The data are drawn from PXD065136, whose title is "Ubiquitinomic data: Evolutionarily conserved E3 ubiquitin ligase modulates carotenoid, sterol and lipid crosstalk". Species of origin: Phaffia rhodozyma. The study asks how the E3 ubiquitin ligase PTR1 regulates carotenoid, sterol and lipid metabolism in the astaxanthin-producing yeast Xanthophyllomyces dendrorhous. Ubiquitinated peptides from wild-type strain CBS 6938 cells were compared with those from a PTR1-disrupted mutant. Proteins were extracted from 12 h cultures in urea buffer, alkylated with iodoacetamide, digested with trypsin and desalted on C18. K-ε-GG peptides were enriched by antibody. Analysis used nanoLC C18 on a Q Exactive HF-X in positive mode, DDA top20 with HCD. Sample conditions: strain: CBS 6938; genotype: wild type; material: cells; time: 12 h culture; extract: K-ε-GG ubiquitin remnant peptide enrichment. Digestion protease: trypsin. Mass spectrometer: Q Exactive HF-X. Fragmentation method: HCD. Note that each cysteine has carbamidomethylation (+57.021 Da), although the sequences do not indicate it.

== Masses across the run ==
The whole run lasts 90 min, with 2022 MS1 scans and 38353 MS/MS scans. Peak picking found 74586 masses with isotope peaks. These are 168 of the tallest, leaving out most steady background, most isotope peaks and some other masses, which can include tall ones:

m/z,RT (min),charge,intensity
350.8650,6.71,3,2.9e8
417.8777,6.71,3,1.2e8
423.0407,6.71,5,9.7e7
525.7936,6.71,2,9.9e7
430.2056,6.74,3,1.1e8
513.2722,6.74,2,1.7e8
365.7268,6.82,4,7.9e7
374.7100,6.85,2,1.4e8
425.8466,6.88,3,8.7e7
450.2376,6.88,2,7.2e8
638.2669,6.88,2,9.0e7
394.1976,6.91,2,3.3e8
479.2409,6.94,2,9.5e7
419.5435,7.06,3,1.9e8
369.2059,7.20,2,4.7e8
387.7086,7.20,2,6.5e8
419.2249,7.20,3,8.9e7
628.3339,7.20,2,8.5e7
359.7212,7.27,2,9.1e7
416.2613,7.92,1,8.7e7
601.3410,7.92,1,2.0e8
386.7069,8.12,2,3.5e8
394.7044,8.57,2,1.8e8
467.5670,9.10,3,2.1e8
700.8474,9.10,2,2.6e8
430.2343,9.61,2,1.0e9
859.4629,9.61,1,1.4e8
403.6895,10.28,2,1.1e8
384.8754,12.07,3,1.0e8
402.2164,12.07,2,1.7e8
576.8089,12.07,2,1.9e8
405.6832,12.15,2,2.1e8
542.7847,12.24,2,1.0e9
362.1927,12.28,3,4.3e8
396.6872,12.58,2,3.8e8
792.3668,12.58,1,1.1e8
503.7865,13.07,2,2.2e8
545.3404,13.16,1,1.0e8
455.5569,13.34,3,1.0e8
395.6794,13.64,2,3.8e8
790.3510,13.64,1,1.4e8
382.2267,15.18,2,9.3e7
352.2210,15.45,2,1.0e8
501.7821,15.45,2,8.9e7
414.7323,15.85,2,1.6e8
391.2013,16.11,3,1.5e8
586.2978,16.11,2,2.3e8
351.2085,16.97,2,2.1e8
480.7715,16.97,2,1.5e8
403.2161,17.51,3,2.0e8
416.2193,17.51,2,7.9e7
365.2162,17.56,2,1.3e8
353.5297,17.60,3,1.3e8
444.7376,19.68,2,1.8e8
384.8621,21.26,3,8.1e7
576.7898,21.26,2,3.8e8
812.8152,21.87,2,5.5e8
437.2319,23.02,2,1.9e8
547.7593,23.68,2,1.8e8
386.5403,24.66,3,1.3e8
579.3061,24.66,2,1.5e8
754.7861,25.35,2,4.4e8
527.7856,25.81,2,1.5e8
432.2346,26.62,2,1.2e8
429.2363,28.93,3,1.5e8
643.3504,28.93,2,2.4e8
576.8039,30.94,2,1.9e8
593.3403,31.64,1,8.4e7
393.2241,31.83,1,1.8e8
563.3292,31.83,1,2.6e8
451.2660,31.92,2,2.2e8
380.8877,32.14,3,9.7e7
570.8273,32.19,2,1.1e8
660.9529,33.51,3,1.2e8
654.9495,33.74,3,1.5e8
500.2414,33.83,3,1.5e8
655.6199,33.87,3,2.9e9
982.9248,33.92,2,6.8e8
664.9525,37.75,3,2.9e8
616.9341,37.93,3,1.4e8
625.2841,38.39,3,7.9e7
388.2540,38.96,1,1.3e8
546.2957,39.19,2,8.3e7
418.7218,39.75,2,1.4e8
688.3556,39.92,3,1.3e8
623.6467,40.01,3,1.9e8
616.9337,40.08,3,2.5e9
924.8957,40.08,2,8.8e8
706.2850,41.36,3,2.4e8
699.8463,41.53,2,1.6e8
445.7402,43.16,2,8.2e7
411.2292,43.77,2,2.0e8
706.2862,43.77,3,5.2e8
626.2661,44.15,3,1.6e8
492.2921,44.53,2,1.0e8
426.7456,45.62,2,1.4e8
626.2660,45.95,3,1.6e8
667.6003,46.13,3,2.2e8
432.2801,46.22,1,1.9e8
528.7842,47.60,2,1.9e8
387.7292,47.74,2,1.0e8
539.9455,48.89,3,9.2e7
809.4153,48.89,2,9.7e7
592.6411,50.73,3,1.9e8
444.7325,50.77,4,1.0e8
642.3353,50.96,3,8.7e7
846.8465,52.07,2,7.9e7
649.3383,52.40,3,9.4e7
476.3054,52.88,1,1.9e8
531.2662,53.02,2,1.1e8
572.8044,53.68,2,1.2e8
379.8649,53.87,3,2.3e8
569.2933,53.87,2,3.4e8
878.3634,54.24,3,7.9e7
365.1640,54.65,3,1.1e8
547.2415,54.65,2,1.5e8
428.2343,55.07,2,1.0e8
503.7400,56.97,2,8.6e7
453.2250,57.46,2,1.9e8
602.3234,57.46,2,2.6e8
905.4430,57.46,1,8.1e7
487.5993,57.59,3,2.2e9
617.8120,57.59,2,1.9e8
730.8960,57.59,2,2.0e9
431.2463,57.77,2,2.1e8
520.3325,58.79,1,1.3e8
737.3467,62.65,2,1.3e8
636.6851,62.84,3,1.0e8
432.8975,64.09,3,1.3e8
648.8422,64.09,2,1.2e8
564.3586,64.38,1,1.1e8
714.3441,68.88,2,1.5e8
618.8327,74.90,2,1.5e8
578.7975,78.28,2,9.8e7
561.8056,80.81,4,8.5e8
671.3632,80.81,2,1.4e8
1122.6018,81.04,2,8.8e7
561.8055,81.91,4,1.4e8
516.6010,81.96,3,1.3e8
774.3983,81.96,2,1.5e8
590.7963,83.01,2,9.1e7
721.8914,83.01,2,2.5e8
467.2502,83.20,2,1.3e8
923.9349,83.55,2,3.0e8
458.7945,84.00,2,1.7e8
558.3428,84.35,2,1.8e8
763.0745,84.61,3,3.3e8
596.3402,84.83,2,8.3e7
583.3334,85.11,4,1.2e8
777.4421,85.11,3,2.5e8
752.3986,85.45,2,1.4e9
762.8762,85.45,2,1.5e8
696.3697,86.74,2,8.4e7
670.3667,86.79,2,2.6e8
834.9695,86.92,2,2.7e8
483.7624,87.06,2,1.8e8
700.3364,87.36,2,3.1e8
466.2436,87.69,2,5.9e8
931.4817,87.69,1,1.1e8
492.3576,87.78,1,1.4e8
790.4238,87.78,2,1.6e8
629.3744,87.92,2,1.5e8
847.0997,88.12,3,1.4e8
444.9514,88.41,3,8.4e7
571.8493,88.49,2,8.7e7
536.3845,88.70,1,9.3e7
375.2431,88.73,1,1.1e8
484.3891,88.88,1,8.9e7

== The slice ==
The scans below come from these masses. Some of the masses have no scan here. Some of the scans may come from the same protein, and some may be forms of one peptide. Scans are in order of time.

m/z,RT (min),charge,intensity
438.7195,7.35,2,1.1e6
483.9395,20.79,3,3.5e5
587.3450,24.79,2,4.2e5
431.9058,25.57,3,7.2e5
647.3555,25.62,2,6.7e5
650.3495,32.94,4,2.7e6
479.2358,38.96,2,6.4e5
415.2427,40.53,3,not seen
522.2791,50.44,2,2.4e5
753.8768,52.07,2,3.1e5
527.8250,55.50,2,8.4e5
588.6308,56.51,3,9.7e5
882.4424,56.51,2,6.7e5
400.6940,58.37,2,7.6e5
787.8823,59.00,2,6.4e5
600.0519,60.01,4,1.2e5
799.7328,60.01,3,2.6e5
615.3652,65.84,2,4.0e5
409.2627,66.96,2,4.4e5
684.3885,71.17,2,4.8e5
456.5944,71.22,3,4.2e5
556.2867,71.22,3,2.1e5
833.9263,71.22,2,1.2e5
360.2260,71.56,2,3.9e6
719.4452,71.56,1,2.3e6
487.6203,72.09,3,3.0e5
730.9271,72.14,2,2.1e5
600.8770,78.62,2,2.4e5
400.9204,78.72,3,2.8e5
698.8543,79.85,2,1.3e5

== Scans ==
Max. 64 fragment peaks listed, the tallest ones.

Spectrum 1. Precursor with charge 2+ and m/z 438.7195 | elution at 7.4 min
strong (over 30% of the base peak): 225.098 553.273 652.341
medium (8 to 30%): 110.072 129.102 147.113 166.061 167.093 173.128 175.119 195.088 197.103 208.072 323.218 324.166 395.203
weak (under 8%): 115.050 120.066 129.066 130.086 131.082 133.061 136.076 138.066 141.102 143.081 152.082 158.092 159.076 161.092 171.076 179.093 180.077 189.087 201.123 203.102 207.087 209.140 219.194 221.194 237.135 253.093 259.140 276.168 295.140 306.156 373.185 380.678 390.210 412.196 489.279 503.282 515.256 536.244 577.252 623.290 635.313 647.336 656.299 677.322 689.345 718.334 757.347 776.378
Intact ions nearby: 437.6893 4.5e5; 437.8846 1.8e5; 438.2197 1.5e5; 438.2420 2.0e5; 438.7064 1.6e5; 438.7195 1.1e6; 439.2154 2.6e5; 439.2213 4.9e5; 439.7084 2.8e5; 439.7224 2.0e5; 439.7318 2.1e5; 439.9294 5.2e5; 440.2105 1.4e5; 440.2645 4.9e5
What each peak is: 175.119 (y1), 276.168 (y2), 390.210 (y3), 553.273 (y4), 652.341 (y5), 395.203 (y6²⁺), 225.098 (b2), 324.166 (b3), 158.092 (y1-NH3), 259.140 (y2-NH3), 373.185 (y3-NH3), 536.244 (y4-NH3), 635.313 (y5-NH3), 207.087 (b2-H2O), 306.156 (b3-H2O), 197.103 (a2), 209.140 (HV-CO internal), 237.135 (HV internal), 110.072 (imm. H), 136.076 (imm. Y)
ID: SHVYNTR
Certainty: very strong
Runners-up: n/a
Source protein: acylaminoacyl-peptidase (A0A0F7SFD8, Phaffia rhodozyma)

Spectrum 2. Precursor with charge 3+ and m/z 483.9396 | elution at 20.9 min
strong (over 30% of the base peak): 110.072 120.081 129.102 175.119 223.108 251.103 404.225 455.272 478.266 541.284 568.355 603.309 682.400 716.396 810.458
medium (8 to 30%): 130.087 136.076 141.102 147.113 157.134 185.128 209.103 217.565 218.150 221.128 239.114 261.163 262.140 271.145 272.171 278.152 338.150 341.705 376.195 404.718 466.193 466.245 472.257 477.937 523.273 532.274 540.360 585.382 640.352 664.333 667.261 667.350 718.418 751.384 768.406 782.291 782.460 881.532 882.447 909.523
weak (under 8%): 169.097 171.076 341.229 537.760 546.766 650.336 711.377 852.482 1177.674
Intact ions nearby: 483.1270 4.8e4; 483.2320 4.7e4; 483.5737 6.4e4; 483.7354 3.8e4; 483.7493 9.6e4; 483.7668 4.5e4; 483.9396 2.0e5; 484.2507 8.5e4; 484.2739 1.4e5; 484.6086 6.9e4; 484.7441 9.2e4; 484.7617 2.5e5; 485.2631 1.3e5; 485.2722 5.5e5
What each peak is: 175.119 (y1), 404.225 (y3), 541.284 (y4), 271.145 (y4²⁺), 640.352 (y5), 768.406 (y6), 882.447 (y7), 341.229 (b3), 455.272 (b4), 568.355 (b5), 682.400 (b6), 341.705 (b6²⁺), 810.458 (b7), 909.523 (b8), 523.273 (y4-H2O), 262.140 (y4-H2O²⁺), 751.384 (y6-NH3), 376.195 (y6-NH3²⁺), 540.360 (a5), 782.460 (a7), 881.532 (a8), 477.937 (p-H2O³⁺), 478.266 (p-NH3³⁺), 157.134 (LA-CO internal), 185.128 (LA internal), 239.114 (HT internal), 110.072 (imm. H)
ID: RLANINQVHTQR
Certainty: very strong
Runners-up: n/a
Source protein: Proteasome subunit alpha type (A0A0F7SXI5, Phaffia rhodozyma)

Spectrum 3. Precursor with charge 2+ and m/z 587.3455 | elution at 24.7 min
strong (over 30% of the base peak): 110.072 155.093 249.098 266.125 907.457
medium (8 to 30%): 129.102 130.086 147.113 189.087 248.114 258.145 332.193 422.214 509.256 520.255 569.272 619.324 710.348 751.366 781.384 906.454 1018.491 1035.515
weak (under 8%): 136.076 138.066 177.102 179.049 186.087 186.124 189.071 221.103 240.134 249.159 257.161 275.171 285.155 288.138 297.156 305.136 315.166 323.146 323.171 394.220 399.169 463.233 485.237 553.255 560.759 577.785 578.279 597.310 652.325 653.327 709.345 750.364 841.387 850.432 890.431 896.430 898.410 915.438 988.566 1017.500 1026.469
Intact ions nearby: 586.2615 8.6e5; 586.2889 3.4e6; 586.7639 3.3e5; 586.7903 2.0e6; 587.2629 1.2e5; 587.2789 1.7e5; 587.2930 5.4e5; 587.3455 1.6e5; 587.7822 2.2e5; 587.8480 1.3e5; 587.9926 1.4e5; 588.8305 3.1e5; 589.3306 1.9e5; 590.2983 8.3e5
What each peak is: 147.113 (y1), 275.171 (y2), 988.566 (y9), 186.124 (b2), 129.102 (y1-H2O), 130.086 (y1-NH3), 257.161 (y2-H2O), 258.145 (y2-NH3)
ID: GKDTSVIVVQK
Certainty: strong
Runners-up: n/a
Source protein: Proteasome subunit alpha type (A0A0F7SXI5, Phaffia rhodozyma)

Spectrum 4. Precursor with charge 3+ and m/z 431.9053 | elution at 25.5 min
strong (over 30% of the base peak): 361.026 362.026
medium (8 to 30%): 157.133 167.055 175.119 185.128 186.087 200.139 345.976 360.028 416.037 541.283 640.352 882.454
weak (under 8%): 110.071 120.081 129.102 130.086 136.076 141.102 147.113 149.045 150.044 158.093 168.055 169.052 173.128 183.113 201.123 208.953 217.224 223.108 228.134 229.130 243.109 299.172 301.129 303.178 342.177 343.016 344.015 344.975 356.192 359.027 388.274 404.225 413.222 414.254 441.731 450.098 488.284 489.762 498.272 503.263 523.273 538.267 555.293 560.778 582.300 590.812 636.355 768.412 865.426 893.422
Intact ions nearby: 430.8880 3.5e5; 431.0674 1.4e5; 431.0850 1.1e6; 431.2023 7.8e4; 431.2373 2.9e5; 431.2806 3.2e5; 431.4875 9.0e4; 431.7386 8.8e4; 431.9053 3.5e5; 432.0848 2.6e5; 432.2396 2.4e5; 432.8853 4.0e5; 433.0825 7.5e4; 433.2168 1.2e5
Relative to scan 2, this peptide measures about 156.10 Da lighter. The peaks in common include scan 2's y1, y3, y4, y5, y6 and y7. Moved by the same mass: that scan's b3 to 185.128 (b2 here), b4 to 299.172 (b3 here).
What each peak is: 175.119 (y1), 303.178 (y2), 404.225 (y3), 541.283 (y4), 640.352 (y5), 768.412 (y6), 882.454 (y7), 441.731 (y7²⁺), 498.272 (y8²⁺), 555.293 (y9²⁺), 590.812 (y10²⁺), 185.128 (b2), 299.172 (b3), 158.093 (y1-NH3), 523.273 (y4-H2O), 865.426 (y7-NH3), 489.762 (y8-NH3²⁺), 582.300 (y10-NH3²⁺), 157.133 (a2), 342.177 (NIN internal), 356.192 (INQ internal), 110.071 (imm. H)
ID: LANINQVHTQR
Certainty: very strong
Runners-up: n/a
Source protein: Proteasome subunit alpha type (A0A0F7SXI5, Phaffia rhodozyma)

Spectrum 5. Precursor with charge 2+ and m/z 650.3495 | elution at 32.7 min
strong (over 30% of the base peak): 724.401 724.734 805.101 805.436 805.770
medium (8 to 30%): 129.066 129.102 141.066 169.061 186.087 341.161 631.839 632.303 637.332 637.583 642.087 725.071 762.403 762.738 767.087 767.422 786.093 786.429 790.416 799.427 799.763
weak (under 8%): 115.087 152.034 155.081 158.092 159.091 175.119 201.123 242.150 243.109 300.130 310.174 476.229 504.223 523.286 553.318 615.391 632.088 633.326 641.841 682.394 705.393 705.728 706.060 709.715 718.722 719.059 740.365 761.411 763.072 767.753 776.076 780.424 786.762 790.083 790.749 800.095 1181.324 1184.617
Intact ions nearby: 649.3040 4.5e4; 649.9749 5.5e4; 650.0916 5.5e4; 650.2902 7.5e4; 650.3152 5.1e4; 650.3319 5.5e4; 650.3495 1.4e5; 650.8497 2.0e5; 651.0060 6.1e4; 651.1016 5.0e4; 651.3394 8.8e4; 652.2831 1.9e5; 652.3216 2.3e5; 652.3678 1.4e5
What each peak is: none made
ID: not identified

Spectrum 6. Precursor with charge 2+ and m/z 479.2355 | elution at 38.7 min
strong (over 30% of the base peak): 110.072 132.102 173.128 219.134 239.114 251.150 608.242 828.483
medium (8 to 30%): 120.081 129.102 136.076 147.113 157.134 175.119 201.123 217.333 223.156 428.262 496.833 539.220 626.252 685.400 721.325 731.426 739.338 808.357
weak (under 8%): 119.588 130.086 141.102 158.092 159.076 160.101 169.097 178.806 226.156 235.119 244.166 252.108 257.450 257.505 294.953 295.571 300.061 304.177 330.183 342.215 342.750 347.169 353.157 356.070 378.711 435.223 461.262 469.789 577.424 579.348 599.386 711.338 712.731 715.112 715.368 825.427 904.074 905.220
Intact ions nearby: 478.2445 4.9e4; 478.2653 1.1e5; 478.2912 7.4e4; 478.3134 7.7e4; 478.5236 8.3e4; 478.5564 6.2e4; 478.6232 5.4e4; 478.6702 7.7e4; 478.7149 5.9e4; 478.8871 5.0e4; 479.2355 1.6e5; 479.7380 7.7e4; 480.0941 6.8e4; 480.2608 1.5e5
What each peak is: none made
ID: unassigned

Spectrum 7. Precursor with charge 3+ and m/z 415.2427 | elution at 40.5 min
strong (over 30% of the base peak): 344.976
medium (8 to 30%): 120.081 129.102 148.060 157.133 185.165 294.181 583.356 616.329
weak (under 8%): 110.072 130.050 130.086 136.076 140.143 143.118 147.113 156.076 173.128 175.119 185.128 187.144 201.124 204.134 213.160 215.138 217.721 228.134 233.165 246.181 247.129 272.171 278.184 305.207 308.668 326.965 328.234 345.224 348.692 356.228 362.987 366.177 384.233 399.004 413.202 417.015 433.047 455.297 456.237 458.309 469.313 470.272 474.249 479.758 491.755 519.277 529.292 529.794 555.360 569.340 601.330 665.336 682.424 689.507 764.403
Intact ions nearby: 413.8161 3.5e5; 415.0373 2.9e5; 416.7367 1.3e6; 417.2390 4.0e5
What each peak is: none made
ID: no confident match

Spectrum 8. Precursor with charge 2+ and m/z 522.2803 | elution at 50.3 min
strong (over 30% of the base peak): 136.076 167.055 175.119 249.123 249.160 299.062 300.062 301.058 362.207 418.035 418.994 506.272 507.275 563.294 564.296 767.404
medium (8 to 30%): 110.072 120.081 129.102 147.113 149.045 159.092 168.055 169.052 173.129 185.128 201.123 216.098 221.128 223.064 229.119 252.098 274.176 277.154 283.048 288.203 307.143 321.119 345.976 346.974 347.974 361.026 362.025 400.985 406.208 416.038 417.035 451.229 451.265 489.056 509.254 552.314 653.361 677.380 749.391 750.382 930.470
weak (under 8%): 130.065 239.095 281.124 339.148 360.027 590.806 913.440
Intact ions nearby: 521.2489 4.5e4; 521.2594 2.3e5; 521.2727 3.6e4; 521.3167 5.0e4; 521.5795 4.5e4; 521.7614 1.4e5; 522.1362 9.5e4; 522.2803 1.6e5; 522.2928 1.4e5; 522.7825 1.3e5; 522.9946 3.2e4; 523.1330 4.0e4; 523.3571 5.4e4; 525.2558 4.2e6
What each peak is: 175.119 (y1), 288.203 (y2), 451.265 (y3), 552.314 (y4), 653.361 (y5), 767.404 (y6), 930.470 (y7), 277.154 (b2), 749.391 (y6-H2O), 750.382 (y6-NH3), 913.440 (y7-NH3), 249.160 (a2), 136.076 (imm. Y)
ID: LYNTTYLR
Certainty: very strong
Runners-up: n/a
Source protein: Arm repeat-containing protein (A0A0F7SG09, Phaffia rhodozyma)

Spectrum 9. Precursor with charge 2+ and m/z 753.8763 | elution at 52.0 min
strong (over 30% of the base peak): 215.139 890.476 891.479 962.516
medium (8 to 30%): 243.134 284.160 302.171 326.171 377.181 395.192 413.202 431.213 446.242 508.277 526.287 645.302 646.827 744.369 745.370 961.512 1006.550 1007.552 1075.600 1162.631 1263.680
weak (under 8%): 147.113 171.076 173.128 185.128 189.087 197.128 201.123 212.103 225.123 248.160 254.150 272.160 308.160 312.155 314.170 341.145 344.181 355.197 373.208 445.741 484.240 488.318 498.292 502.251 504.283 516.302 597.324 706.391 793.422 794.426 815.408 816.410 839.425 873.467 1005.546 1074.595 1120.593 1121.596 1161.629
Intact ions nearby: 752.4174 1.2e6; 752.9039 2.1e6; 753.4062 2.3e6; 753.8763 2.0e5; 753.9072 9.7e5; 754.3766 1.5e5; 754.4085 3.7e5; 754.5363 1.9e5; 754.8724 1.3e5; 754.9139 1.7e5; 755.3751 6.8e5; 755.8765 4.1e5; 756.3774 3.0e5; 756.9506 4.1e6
What each peak is: 147.113 (y1), 248.160 (y2), 839.425 (y6), 646.827 (y10²⁺), 312.155 (b3), 284.160 (a3)
ID: (+42.01)-ATPNELGK(+114.04)YETK
Certainty: moderate
Runners-up: (+42.01)-ATPNELGKYETK(+114.04) - very weak
Source protein: Opt oligopeptide transporter (A0A0F7SGX3, Phaffia rhodozyma)

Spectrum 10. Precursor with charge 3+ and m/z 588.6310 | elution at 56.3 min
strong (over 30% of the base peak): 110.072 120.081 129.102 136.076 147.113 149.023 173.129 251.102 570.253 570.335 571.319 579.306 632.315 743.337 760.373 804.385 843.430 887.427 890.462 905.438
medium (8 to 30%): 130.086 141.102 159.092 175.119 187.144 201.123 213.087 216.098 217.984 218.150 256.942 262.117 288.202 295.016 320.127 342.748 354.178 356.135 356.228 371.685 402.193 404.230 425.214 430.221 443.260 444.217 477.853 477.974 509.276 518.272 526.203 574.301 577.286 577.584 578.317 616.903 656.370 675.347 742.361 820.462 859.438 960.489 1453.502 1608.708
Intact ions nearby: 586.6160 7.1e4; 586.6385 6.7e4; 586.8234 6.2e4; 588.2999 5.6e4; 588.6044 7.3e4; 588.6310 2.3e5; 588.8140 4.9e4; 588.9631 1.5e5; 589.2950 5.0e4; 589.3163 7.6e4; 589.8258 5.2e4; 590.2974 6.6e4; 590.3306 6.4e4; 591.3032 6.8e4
What each peak is: 147.113 (y1), 218.150 (y2), 404.230 (y3), 518.272 (y4), 632.315 (y5), 760.373 (y6), 859.438 (y7), 430.221 (y7²⁺), 960.489 (y8), 356.228 (b2), 443.260 (b3), 574.301 (b4), 675.347 (b5), 804.385 (b6), 905.438 (b7), 129.102 (y1-H2O), 130.086 (y1-NH3), 201.123 (y2-NH3), 887.427 (b7-H2O), 444.217 (b7-H2O²⁺), 320.127 (SMT internal), 159.092 (imm. W)
ID: K(+114.04)ISMTETVQNNWAK
Certainty: very strong
Runners-up: n/a
Source protein: Carbonic anhydrase (A0A0F7SVE0, Phaffia rhodozyma)

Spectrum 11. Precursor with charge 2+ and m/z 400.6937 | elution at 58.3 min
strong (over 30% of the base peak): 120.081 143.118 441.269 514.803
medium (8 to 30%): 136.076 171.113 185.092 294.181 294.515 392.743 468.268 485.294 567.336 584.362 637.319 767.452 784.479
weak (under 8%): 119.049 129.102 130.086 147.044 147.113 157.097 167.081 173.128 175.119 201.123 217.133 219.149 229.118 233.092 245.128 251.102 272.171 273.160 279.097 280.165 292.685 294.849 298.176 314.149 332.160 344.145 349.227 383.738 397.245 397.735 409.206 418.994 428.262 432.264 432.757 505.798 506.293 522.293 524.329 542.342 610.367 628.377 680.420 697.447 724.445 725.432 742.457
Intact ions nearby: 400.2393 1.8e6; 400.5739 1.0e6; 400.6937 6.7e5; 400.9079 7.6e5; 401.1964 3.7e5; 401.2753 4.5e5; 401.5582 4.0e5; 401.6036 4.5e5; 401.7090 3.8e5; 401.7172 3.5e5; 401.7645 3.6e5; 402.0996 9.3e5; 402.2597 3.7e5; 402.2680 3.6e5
What each peak is: none made
ID: unassigned

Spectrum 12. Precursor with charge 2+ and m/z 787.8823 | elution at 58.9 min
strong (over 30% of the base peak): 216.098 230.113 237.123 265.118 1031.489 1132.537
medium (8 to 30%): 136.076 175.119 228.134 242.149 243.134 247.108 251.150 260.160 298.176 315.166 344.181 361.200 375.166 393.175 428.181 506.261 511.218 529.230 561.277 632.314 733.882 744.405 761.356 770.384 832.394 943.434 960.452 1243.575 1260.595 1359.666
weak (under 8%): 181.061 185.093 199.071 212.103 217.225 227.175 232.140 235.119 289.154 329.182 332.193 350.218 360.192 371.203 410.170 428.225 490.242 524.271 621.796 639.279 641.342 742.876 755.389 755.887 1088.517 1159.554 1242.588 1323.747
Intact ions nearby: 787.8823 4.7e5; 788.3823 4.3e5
What each peak is: 175.119 (y1), 361.200 (y2), 490.242 (y3), 561.277 (y4), 632.314 (y5), 761.356 (y6), 832.394 (y7), 960.452 (y8), 1031.489 (y9), 1132.537 (y10), 1260.595 (y11), 1359.666 (y12), 216.098 (b2), 315.166 (b3), 1242.588 (y11-H2O), 1243.575 (y11-NH3), 621.796 (y11-H2O²⁺), 199.071 (b2-NH3), 212.103 (QT-H2O internal), 228.134 (QV internal), 230.113 (QT internal), 329.182 (VQT internal)
ID: SQVQTAQAEAAEWR
Certainty: very strong
Runners-up: n/a
Source protein: Proteasome subunit alpha type (A0A0F7SXI5, Phaffia rhodozyma)

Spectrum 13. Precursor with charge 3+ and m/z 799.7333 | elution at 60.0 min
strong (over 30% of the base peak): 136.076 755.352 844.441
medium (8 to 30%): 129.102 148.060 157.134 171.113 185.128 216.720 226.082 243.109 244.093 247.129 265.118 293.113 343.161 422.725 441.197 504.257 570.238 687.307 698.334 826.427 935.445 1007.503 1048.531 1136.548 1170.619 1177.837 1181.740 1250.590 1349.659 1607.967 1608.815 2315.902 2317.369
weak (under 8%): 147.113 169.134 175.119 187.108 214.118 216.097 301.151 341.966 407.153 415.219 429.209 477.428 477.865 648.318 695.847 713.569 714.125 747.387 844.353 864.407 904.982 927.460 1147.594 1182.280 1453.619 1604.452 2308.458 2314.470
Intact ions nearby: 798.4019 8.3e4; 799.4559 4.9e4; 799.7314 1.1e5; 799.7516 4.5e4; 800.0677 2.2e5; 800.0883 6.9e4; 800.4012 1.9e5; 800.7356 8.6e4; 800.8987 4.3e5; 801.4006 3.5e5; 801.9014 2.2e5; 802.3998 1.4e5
What each peak is: 147.113 (y1), 648.318 (y5), 747.387 (y6), 844.441 (y7), 422.725 (y7²⁺), 1007.503 (y8), 504.257 (y8²⁺), 1136.548 (y9), 1250.590 (y10), 1349.659 (y11), 293.113 (b2), 864.407 (b6), 935.445 (b7), 1048.531 (b8), 1147.594 (b9), 695.847 (b11²⁺), 129.102 (y1-H2O), 826.427 (y7-H2O), 265.118 (a2), 157.134 (AL-CO internal), 171.113 (VA internal), 185.128 (AL internal), 214.118 (VN internal), 216.097 (NE-CO internal), 226.082 (NE-H2O internal), 244.093 (NE internal), 343.161 (VNE internal), 407.153 (NEY internal), 441.197 (PVED internal), 570.238 (PVEDE internal), 698.334 (PVEDEK internal), 136.076 (imm. Y)
ID: YETK(+114.04)EVALVNEYPVEDEKK
Certainty: very strong
Runners-up: n/a
Source protein: Opt oligopeptide transporter (A0A0F7SGX3, Phaffia rhodozyma)

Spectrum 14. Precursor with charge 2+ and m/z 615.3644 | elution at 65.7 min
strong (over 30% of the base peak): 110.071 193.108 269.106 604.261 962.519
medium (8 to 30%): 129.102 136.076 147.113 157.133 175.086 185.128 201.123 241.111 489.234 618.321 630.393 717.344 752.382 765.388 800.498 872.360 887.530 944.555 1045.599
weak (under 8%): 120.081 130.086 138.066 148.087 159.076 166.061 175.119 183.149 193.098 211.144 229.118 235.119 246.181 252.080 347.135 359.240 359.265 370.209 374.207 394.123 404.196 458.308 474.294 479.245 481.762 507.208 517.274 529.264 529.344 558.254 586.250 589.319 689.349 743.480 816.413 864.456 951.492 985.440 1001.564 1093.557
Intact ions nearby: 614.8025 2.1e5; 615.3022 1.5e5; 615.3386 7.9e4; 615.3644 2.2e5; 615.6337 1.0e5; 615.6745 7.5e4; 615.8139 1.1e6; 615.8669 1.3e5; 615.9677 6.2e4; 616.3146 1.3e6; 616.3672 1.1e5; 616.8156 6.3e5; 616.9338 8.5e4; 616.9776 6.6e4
What each peak is: 175.119 (y1), 359.240 (y3), 458.308 (y4), 529.344 (y5), 630.393 (y6), 743.480 (y7), 800.498 (y8), 887.530 (y9), 944.555 (y10), 1045.599 (y11), 185.128 (b2), 157.133 (a2)
ID: AITGSGITAVAIR
Certainty: very strong
Runners-up: n/a
Source protein: Proteasome subunit alpha type (A0A0F7SXI5, Phaffia rhodozyma)
Looks chimeric with: HMPIYDDIVK, 2+, precursor 615.81. Ions: 147.113 (y1), 246.181 (y2), 269.106 (b2), 359.265 (y3), 474.294 (y4), 479.245 (b4), 589.319 (y5), 752.382 (y6), 872.360 (b7), 962.519 (y8), 985.440 (b8), 1093.557 (y9)

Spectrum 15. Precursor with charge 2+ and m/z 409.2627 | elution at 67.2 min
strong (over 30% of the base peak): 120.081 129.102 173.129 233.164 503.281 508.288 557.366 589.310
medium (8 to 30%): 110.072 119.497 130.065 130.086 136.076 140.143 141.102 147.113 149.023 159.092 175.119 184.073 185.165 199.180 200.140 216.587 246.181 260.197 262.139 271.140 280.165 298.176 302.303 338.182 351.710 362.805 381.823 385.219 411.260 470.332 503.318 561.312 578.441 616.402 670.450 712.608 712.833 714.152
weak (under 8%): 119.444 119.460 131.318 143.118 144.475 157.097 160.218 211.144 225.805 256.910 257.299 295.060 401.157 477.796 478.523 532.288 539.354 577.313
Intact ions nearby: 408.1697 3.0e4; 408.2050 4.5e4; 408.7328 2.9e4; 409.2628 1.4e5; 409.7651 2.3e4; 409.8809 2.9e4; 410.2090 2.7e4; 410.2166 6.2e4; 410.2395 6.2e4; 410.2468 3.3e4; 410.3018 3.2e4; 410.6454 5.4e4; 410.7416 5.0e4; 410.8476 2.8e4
What each peak is: 147.113 (y1), 260.197 (y2), 470.332 (y4), 557.366 (y5), 670.450 (y6), 129.102 (y1-H2O), 130.086 (y1-NH3), 539.354 (y5-H2O), 233.164 (a2), 280.165 (ISP-H2O internal), 298.176 (ISP internal), 411.260 (ISPL internal), 120.081 (imm. F)
ID: FISPLIK
Certainty: very strong
Runners-up: n/a
Source protein: Carbonic anhydrase (A0A0F7SVE0, Phaffia rhodozyma)

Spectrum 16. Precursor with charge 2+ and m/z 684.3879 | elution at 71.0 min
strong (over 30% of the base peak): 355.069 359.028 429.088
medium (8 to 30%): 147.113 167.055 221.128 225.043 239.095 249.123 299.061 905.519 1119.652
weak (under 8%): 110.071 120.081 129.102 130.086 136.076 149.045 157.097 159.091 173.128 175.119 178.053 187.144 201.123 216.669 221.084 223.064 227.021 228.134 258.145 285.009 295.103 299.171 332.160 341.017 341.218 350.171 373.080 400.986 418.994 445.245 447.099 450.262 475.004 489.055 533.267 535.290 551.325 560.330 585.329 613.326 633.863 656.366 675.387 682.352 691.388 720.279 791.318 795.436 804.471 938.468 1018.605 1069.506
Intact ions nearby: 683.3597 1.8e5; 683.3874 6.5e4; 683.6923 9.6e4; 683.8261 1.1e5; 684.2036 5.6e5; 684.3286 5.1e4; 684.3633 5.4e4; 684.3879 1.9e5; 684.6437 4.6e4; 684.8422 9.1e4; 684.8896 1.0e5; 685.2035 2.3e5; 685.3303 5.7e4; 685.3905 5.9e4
What each peak is: 147.113 (y1), 535.290 (y4), 691.388 (y5), 804.471 (y6), 905.519 (y7), 1018.605 (y8), 1119.652 (y9), 560.330 (y9²⁺), 633.863 (y10²⁺), 249.123 (b2), 350.171 (b3), 129.102 (y1-H2O), 130.086 (y1-NH3), 258.145 (y2-NH3), 551.325 (y9-H2O²⁺), 332.160 (b3-H2O), 445.245 (b4-H2O), 221.128 (a2), 675.387 (p-H2O²⁺), 120.081 (imm. F), 136.076 (imm. Y)
ID: TFTLTLRPYQK
Certainty: very strong
Runners-up: n/a
Source protein: Dna repair protein rad5 (A0A0F7SUJ0, Phaffia rhodozyma)

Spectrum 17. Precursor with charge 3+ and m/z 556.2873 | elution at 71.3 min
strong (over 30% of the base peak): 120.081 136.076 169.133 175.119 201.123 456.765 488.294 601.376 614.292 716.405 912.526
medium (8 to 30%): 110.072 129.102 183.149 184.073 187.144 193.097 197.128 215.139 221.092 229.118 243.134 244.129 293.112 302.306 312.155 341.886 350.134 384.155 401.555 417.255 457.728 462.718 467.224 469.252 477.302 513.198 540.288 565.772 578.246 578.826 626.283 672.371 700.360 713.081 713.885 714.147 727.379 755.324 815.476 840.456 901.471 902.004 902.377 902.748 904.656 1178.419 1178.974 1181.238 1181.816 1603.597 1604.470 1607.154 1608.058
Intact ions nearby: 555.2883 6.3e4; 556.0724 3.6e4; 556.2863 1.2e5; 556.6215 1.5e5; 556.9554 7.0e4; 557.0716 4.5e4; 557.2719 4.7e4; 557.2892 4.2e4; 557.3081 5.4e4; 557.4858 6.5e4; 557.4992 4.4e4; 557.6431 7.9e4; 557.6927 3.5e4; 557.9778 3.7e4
What each peak is: 175.119 (y1), 417.255 (y2), 488.294 (y3), 601.376 (y4), 716.405 (y5), 815.476 (y6), 912.526 (y7), 456.765 (y7²⁺), 221.092 (b2), 384.155 (b3), 513.198 (b4), 626.283 (b5), 755.324 (b6), 193.097 (a2), 169.133 (PV-CO internal), 197.128 (PV internal), 201.123 (DL-CO internal), 215.139 (EI-CO internal), 229.118 (DL internal), 243.134 (EI internal), 293.112 (YE internal), 312.155 (PVD internal), 350.134 (GYE internal), 136.076 (imm. Y)
ID: YGYEIEPVDLAK(+114.04)R
Certainty: very strong
Runners-up: n/a
Source protein: Proteasome subunit alpha type (A0A0F7SXI5, Phaffia rhodozyma)

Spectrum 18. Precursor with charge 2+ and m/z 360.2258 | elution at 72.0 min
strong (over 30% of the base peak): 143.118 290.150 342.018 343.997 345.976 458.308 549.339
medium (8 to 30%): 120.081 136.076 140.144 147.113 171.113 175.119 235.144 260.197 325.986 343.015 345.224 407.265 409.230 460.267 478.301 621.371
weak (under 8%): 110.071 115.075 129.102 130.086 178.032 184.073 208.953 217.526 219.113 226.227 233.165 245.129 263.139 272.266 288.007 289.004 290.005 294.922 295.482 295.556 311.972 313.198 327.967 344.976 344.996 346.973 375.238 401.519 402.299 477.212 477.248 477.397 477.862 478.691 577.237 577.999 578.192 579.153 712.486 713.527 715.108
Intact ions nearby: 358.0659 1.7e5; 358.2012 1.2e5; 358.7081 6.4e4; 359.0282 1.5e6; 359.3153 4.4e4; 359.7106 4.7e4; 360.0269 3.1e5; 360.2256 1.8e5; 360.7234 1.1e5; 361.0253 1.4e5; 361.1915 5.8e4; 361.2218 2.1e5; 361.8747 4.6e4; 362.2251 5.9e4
What each peak is: 147.113 (y1), 260.197 (y2), 407.265 (y3), 478.301 (y4), 549.339 (y5), 171.113 (b2), 129.102 (y1-H2O), 130.086 (y1-NH3), 143.118 (a2), 290.150 (AAF internal), 120.081 (imm. F)
ID: GLAAFLK
Certainty: very strong
Runners-up: n/a
Source protein: Arm repeat-containing protein (A0A0F7SG09, Phaffia rhodozyma)

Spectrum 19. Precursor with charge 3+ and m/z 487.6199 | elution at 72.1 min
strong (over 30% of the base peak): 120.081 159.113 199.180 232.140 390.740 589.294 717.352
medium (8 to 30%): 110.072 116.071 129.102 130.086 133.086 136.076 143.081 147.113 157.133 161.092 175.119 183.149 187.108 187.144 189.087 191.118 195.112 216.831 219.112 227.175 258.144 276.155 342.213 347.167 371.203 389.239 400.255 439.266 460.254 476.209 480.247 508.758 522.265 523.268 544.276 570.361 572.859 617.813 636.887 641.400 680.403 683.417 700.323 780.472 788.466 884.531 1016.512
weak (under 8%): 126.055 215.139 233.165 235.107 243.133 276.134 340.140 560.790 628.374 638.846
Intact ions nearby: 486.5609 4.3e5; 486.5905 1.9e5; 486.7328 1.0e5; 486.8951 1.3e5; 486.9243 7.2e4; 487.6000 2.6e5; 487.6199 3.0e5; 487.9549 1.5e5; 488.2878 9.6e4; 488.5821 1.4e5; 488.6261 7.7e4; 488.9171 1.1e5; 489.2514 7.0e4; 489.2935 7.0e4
What each peak is: 147.113 (y1), 276.155 (y2), 389.239 (y3), 572.859 (y9²⁺), 636.887 (y10²⁺), 680.403 (y11²⁺), 189.087 (b2), 129.102 (y1-H2O), 130.086 (y1-NH3), 258.144 (y2-H2O), 628.374 (y10-NH3²⁺), 161.092 (a2), 136.076 (imm. Y)
ID: TSQLRPIYILEK
Certainty: very strong
Runners-up: n/a
Source protein: O-acyltransferase (A0A0F7SEA9, Phaffia rhodozyma)
Looks chimeric with: SVFAGLPVGK, 2+, precursor 487.79. Ions: 187.108 (b2), 400.255 (y4), 570.361 (y6), 641.400 (y7), 788.466 (y8)

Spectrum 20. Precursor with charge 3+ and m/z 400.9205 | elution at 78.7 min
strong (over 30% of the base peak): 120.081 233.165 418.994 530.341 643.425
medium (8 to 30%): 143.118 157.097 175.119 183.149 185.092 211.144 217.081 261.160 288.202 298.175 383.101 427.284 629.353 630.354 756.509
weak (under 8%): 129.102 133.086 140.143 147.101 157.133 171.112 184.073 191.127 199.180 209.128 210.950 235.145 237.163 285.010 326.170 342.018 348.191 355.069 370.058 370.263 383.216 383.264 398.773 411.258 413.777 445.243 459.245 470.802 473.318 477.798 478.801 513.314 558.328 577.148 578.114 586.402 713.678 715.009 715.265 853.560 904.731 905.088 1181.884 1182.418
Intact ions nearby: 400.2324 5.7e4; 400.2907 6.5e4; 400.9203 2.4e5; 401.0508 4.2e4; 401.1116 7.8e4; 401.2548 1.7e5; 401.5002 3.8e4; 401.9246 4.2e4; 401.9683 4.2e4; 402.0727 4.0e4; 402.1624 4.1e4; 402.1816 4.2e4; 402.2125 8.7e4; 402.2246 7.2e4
Relative to scan 15, the neutral mass is about 383.23 Da heavier. Shifted by that mass: scan 15's y1 to 530.341 (y3 here), y2 to 643.425 (y4 here), y4 to 853.560 (y6 here).
What each peak is: 175.119 (y1), 288.202 (y2), 530.341 (y3), 643.425 (y4), 756.509 (y5), 853.560 (y6), 427.284 (y6²⁺), 470.802 (y7²⁺), 261.160 (b2), 348.191 (b3), 445.243 (b4), 558.328 (b5), 513.314 (y3-NH3), 233.165 (a2), 157.097 (SP-CO internal), 183.149 (PL-CO internal), 185.092 (SP internal), 211.144 (PL internal), 298.175 (ISP internal), 411.258 (ISPL internal), 120.081 (imm. F)
ID: FISPLIK(+114.04)LR
Certainty: very strong
Runners-up: n/a
Source protein: Carbonic anhydrase (A0A0F7SVE0, Phaffia rhodozyma)

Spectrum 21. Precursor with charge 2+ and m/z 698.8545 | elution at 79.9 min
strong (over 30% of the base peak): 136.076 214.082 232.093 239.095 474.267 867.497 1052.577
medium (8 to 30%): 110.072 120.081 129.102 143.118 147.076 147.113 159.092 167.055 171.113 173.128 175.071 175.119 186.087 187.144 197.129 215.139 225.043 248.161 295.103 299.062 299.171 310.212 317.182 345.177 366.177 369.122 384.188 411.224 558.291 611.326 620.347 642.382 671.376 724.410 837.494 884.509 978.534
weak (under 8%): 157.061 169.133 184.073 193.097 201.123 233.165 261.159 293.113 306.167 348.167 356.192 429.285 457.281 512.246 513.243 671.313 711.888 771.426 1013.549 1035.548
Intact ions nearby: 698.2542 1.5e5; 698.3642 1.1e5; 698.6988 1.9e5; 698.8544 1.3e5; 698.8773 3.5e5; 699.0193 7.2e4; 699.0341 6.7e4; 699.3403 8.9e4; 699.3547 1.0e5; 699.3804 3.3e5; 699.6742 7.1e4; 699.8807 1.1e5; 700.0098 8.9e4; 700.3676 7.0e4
What each peak is: 147.113 (y1), 642.382 (y6), 771.426 (y7), 884.509 (y8), 1013.549 (y9), 129.102 (y1-H2O), 201.123 (y2-NH3), 193.097 (a2), 136.076 (imm. Y)
ID: YGYEIEPVDLAK
Certainty: strong
Runners-up: n/a
Source protein: Proteasome subunit alpha type (A0A0F7SXI5, Phaffia rhodozyma)
Looks chimeric with: SSGLGQPVLFYTK, 2+, precursor 698.88. Ions: 175.071 (b2), 232.093 (b3), 248.161 (y2), 345.177 (b4), 411.224 (y3), 558.291 (y4), 671.376 (y5), 867.497 (y7), 1052.577 (y9)

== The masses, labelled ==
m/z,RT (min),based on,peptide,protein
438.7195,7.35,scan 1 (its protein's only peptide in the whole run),SHVYNTR,acylaminoacyl-peptidase (A0A0F7SFD8) (rests on one peptide)
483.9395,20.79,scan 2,RLANINQVHTQR,Proteasome subunit alpha type (A0A0F7SXI5)
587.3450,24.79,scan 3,GKDTSVIVVQK,Proteasome subunit alpha type (A0A0F7SXI5)
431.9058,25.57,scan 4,LANINQVHTQR,Proteasome subunit alpha type (A0A0F7SXI5)
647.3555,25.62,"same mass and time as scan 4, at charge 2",LANINQVHTQR,Proteasome subunit alpha type (A0A0F7SXI5)
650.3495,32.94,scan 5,not assigned,-
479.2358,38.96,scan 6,not assigned,-
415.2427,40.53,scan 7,not assigned,-
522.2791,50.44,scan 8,LYNTTYLR,Arm repeat-containing protein (A0A0F7SG09)
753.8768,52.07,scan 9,(+42.01)-ATPNELGK(+114.04)YETK (site uncertain),Opt oligopeptide transporter (A0A0F7SGX3)
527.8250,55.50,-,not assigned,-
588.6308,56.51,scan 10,K(+114.04)ISMTETVQNNWAK,Carbonic anhydrase (A0A0F7SVE0)
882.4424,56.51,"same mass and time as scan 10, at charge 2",K(+114.04)ISMTETVQNNWAK,Carbonic anhydrase (A0A0F7SVE0)
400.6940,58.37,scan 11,not assigned,-
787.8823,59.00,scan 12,SQVQTAQAEAAEWR,Proteasome subunit alpha type (A0A0F7SXI5)
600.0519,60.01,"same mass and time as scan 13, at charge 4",YETK(+114.04)EVALVNEYPVEDEKK,Opt oligopeptide transporter (A0A0F7SGX3)
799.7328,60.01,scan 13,YETK(+114.04)EVALVNEYPVEDEKK,Opt oligopeptide transporter (A0A0F7SGX3)
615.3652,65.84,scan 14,AITGSGITAVAIR,Proteasome subunit alpha type (A0A0F7SXI5)
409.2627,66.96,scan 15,FISPLIK,Carbonic anhydrase (A0A0F7SVE0)
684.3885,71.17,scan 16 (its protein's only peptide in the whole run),TFTLTLRPYQK,Dna repair protein rad5 (A0A0F7SUJ0) (rests on one peptide)
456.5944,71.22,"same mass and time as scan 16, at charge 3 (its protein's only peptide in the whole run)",TFTLTLRPYQK,Dna repair protein rad5 (A0A0F7SUJ0) (rests on one peptide)
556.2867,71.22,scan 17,YGYEIEPVDLAK(+114.04)R,Proteasome subunit alpha type (A0A0F7SXI5)
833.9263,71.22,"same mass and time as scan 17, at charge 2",YGYEIEPVDLAK(+114.04)R,Proteasome subunit alpha type (A0A0F7SXI5)
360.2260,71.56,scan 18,GLAAFLK,Arm repeat-containing protein (A0A0F7SG09)
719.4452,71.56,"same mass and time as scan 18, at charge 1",GLAAFLK,Arm repeat-containing protein (A0A0F7SG09)
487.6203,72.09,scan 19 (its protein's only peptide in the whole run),TSQLRPIYILEK,O-acyltransferase (A0A0F7SEA9) (rests on one peptide)
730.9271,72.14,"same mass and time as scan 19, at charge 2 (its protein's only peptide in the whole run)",TSQLRPIYILEK,O-acyltransferase (A0A0F7SEA9) (rests on one peptide)
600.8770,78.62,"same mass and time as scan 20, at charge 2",FISPLIK(+114.04)LR,Carbonic anhydrase (A0A0F7SVE0)
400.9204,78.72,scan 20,FISPLIK(+114.04)LR,Carbonic anhydrase (A0A0F7SVE0)
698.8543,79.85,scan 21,YGYEIEPVDLAK,Proteasome subunit alpha type (A0A0F7SXI5)

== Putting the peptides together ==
- Scans 2, 3, 4, 12, 14, 17 and 21: 7 peptides of Proteasome subunit alpha type (A0A0F7SXI5, Phaffia rhodozyma). These scans cover residues 28-51, 86-99 and 102-125 of its 269 residues.
- Scans 8 and 18: 2 peptides of Arm repeat-containing protein (A0A0F7SG09, Phaffia rhodozyma). These scans cover residues 606-612 and 1132-1139 of its 1170 residues.
- Scans 9 and 13: 2 peptides of Opt oligopeptide transporter (A0A0F7SGX3, Phaffia rhodozyma). These scans cover residues 2-28 of its 888 residues.
- Scans 10, 15 and 20: 3 peptides of Carbonic anhydrase (A0A0F7SVE0, Phaffia rhodozyma). These scans cover residues 141-149 and 175-188 of its 274 residues.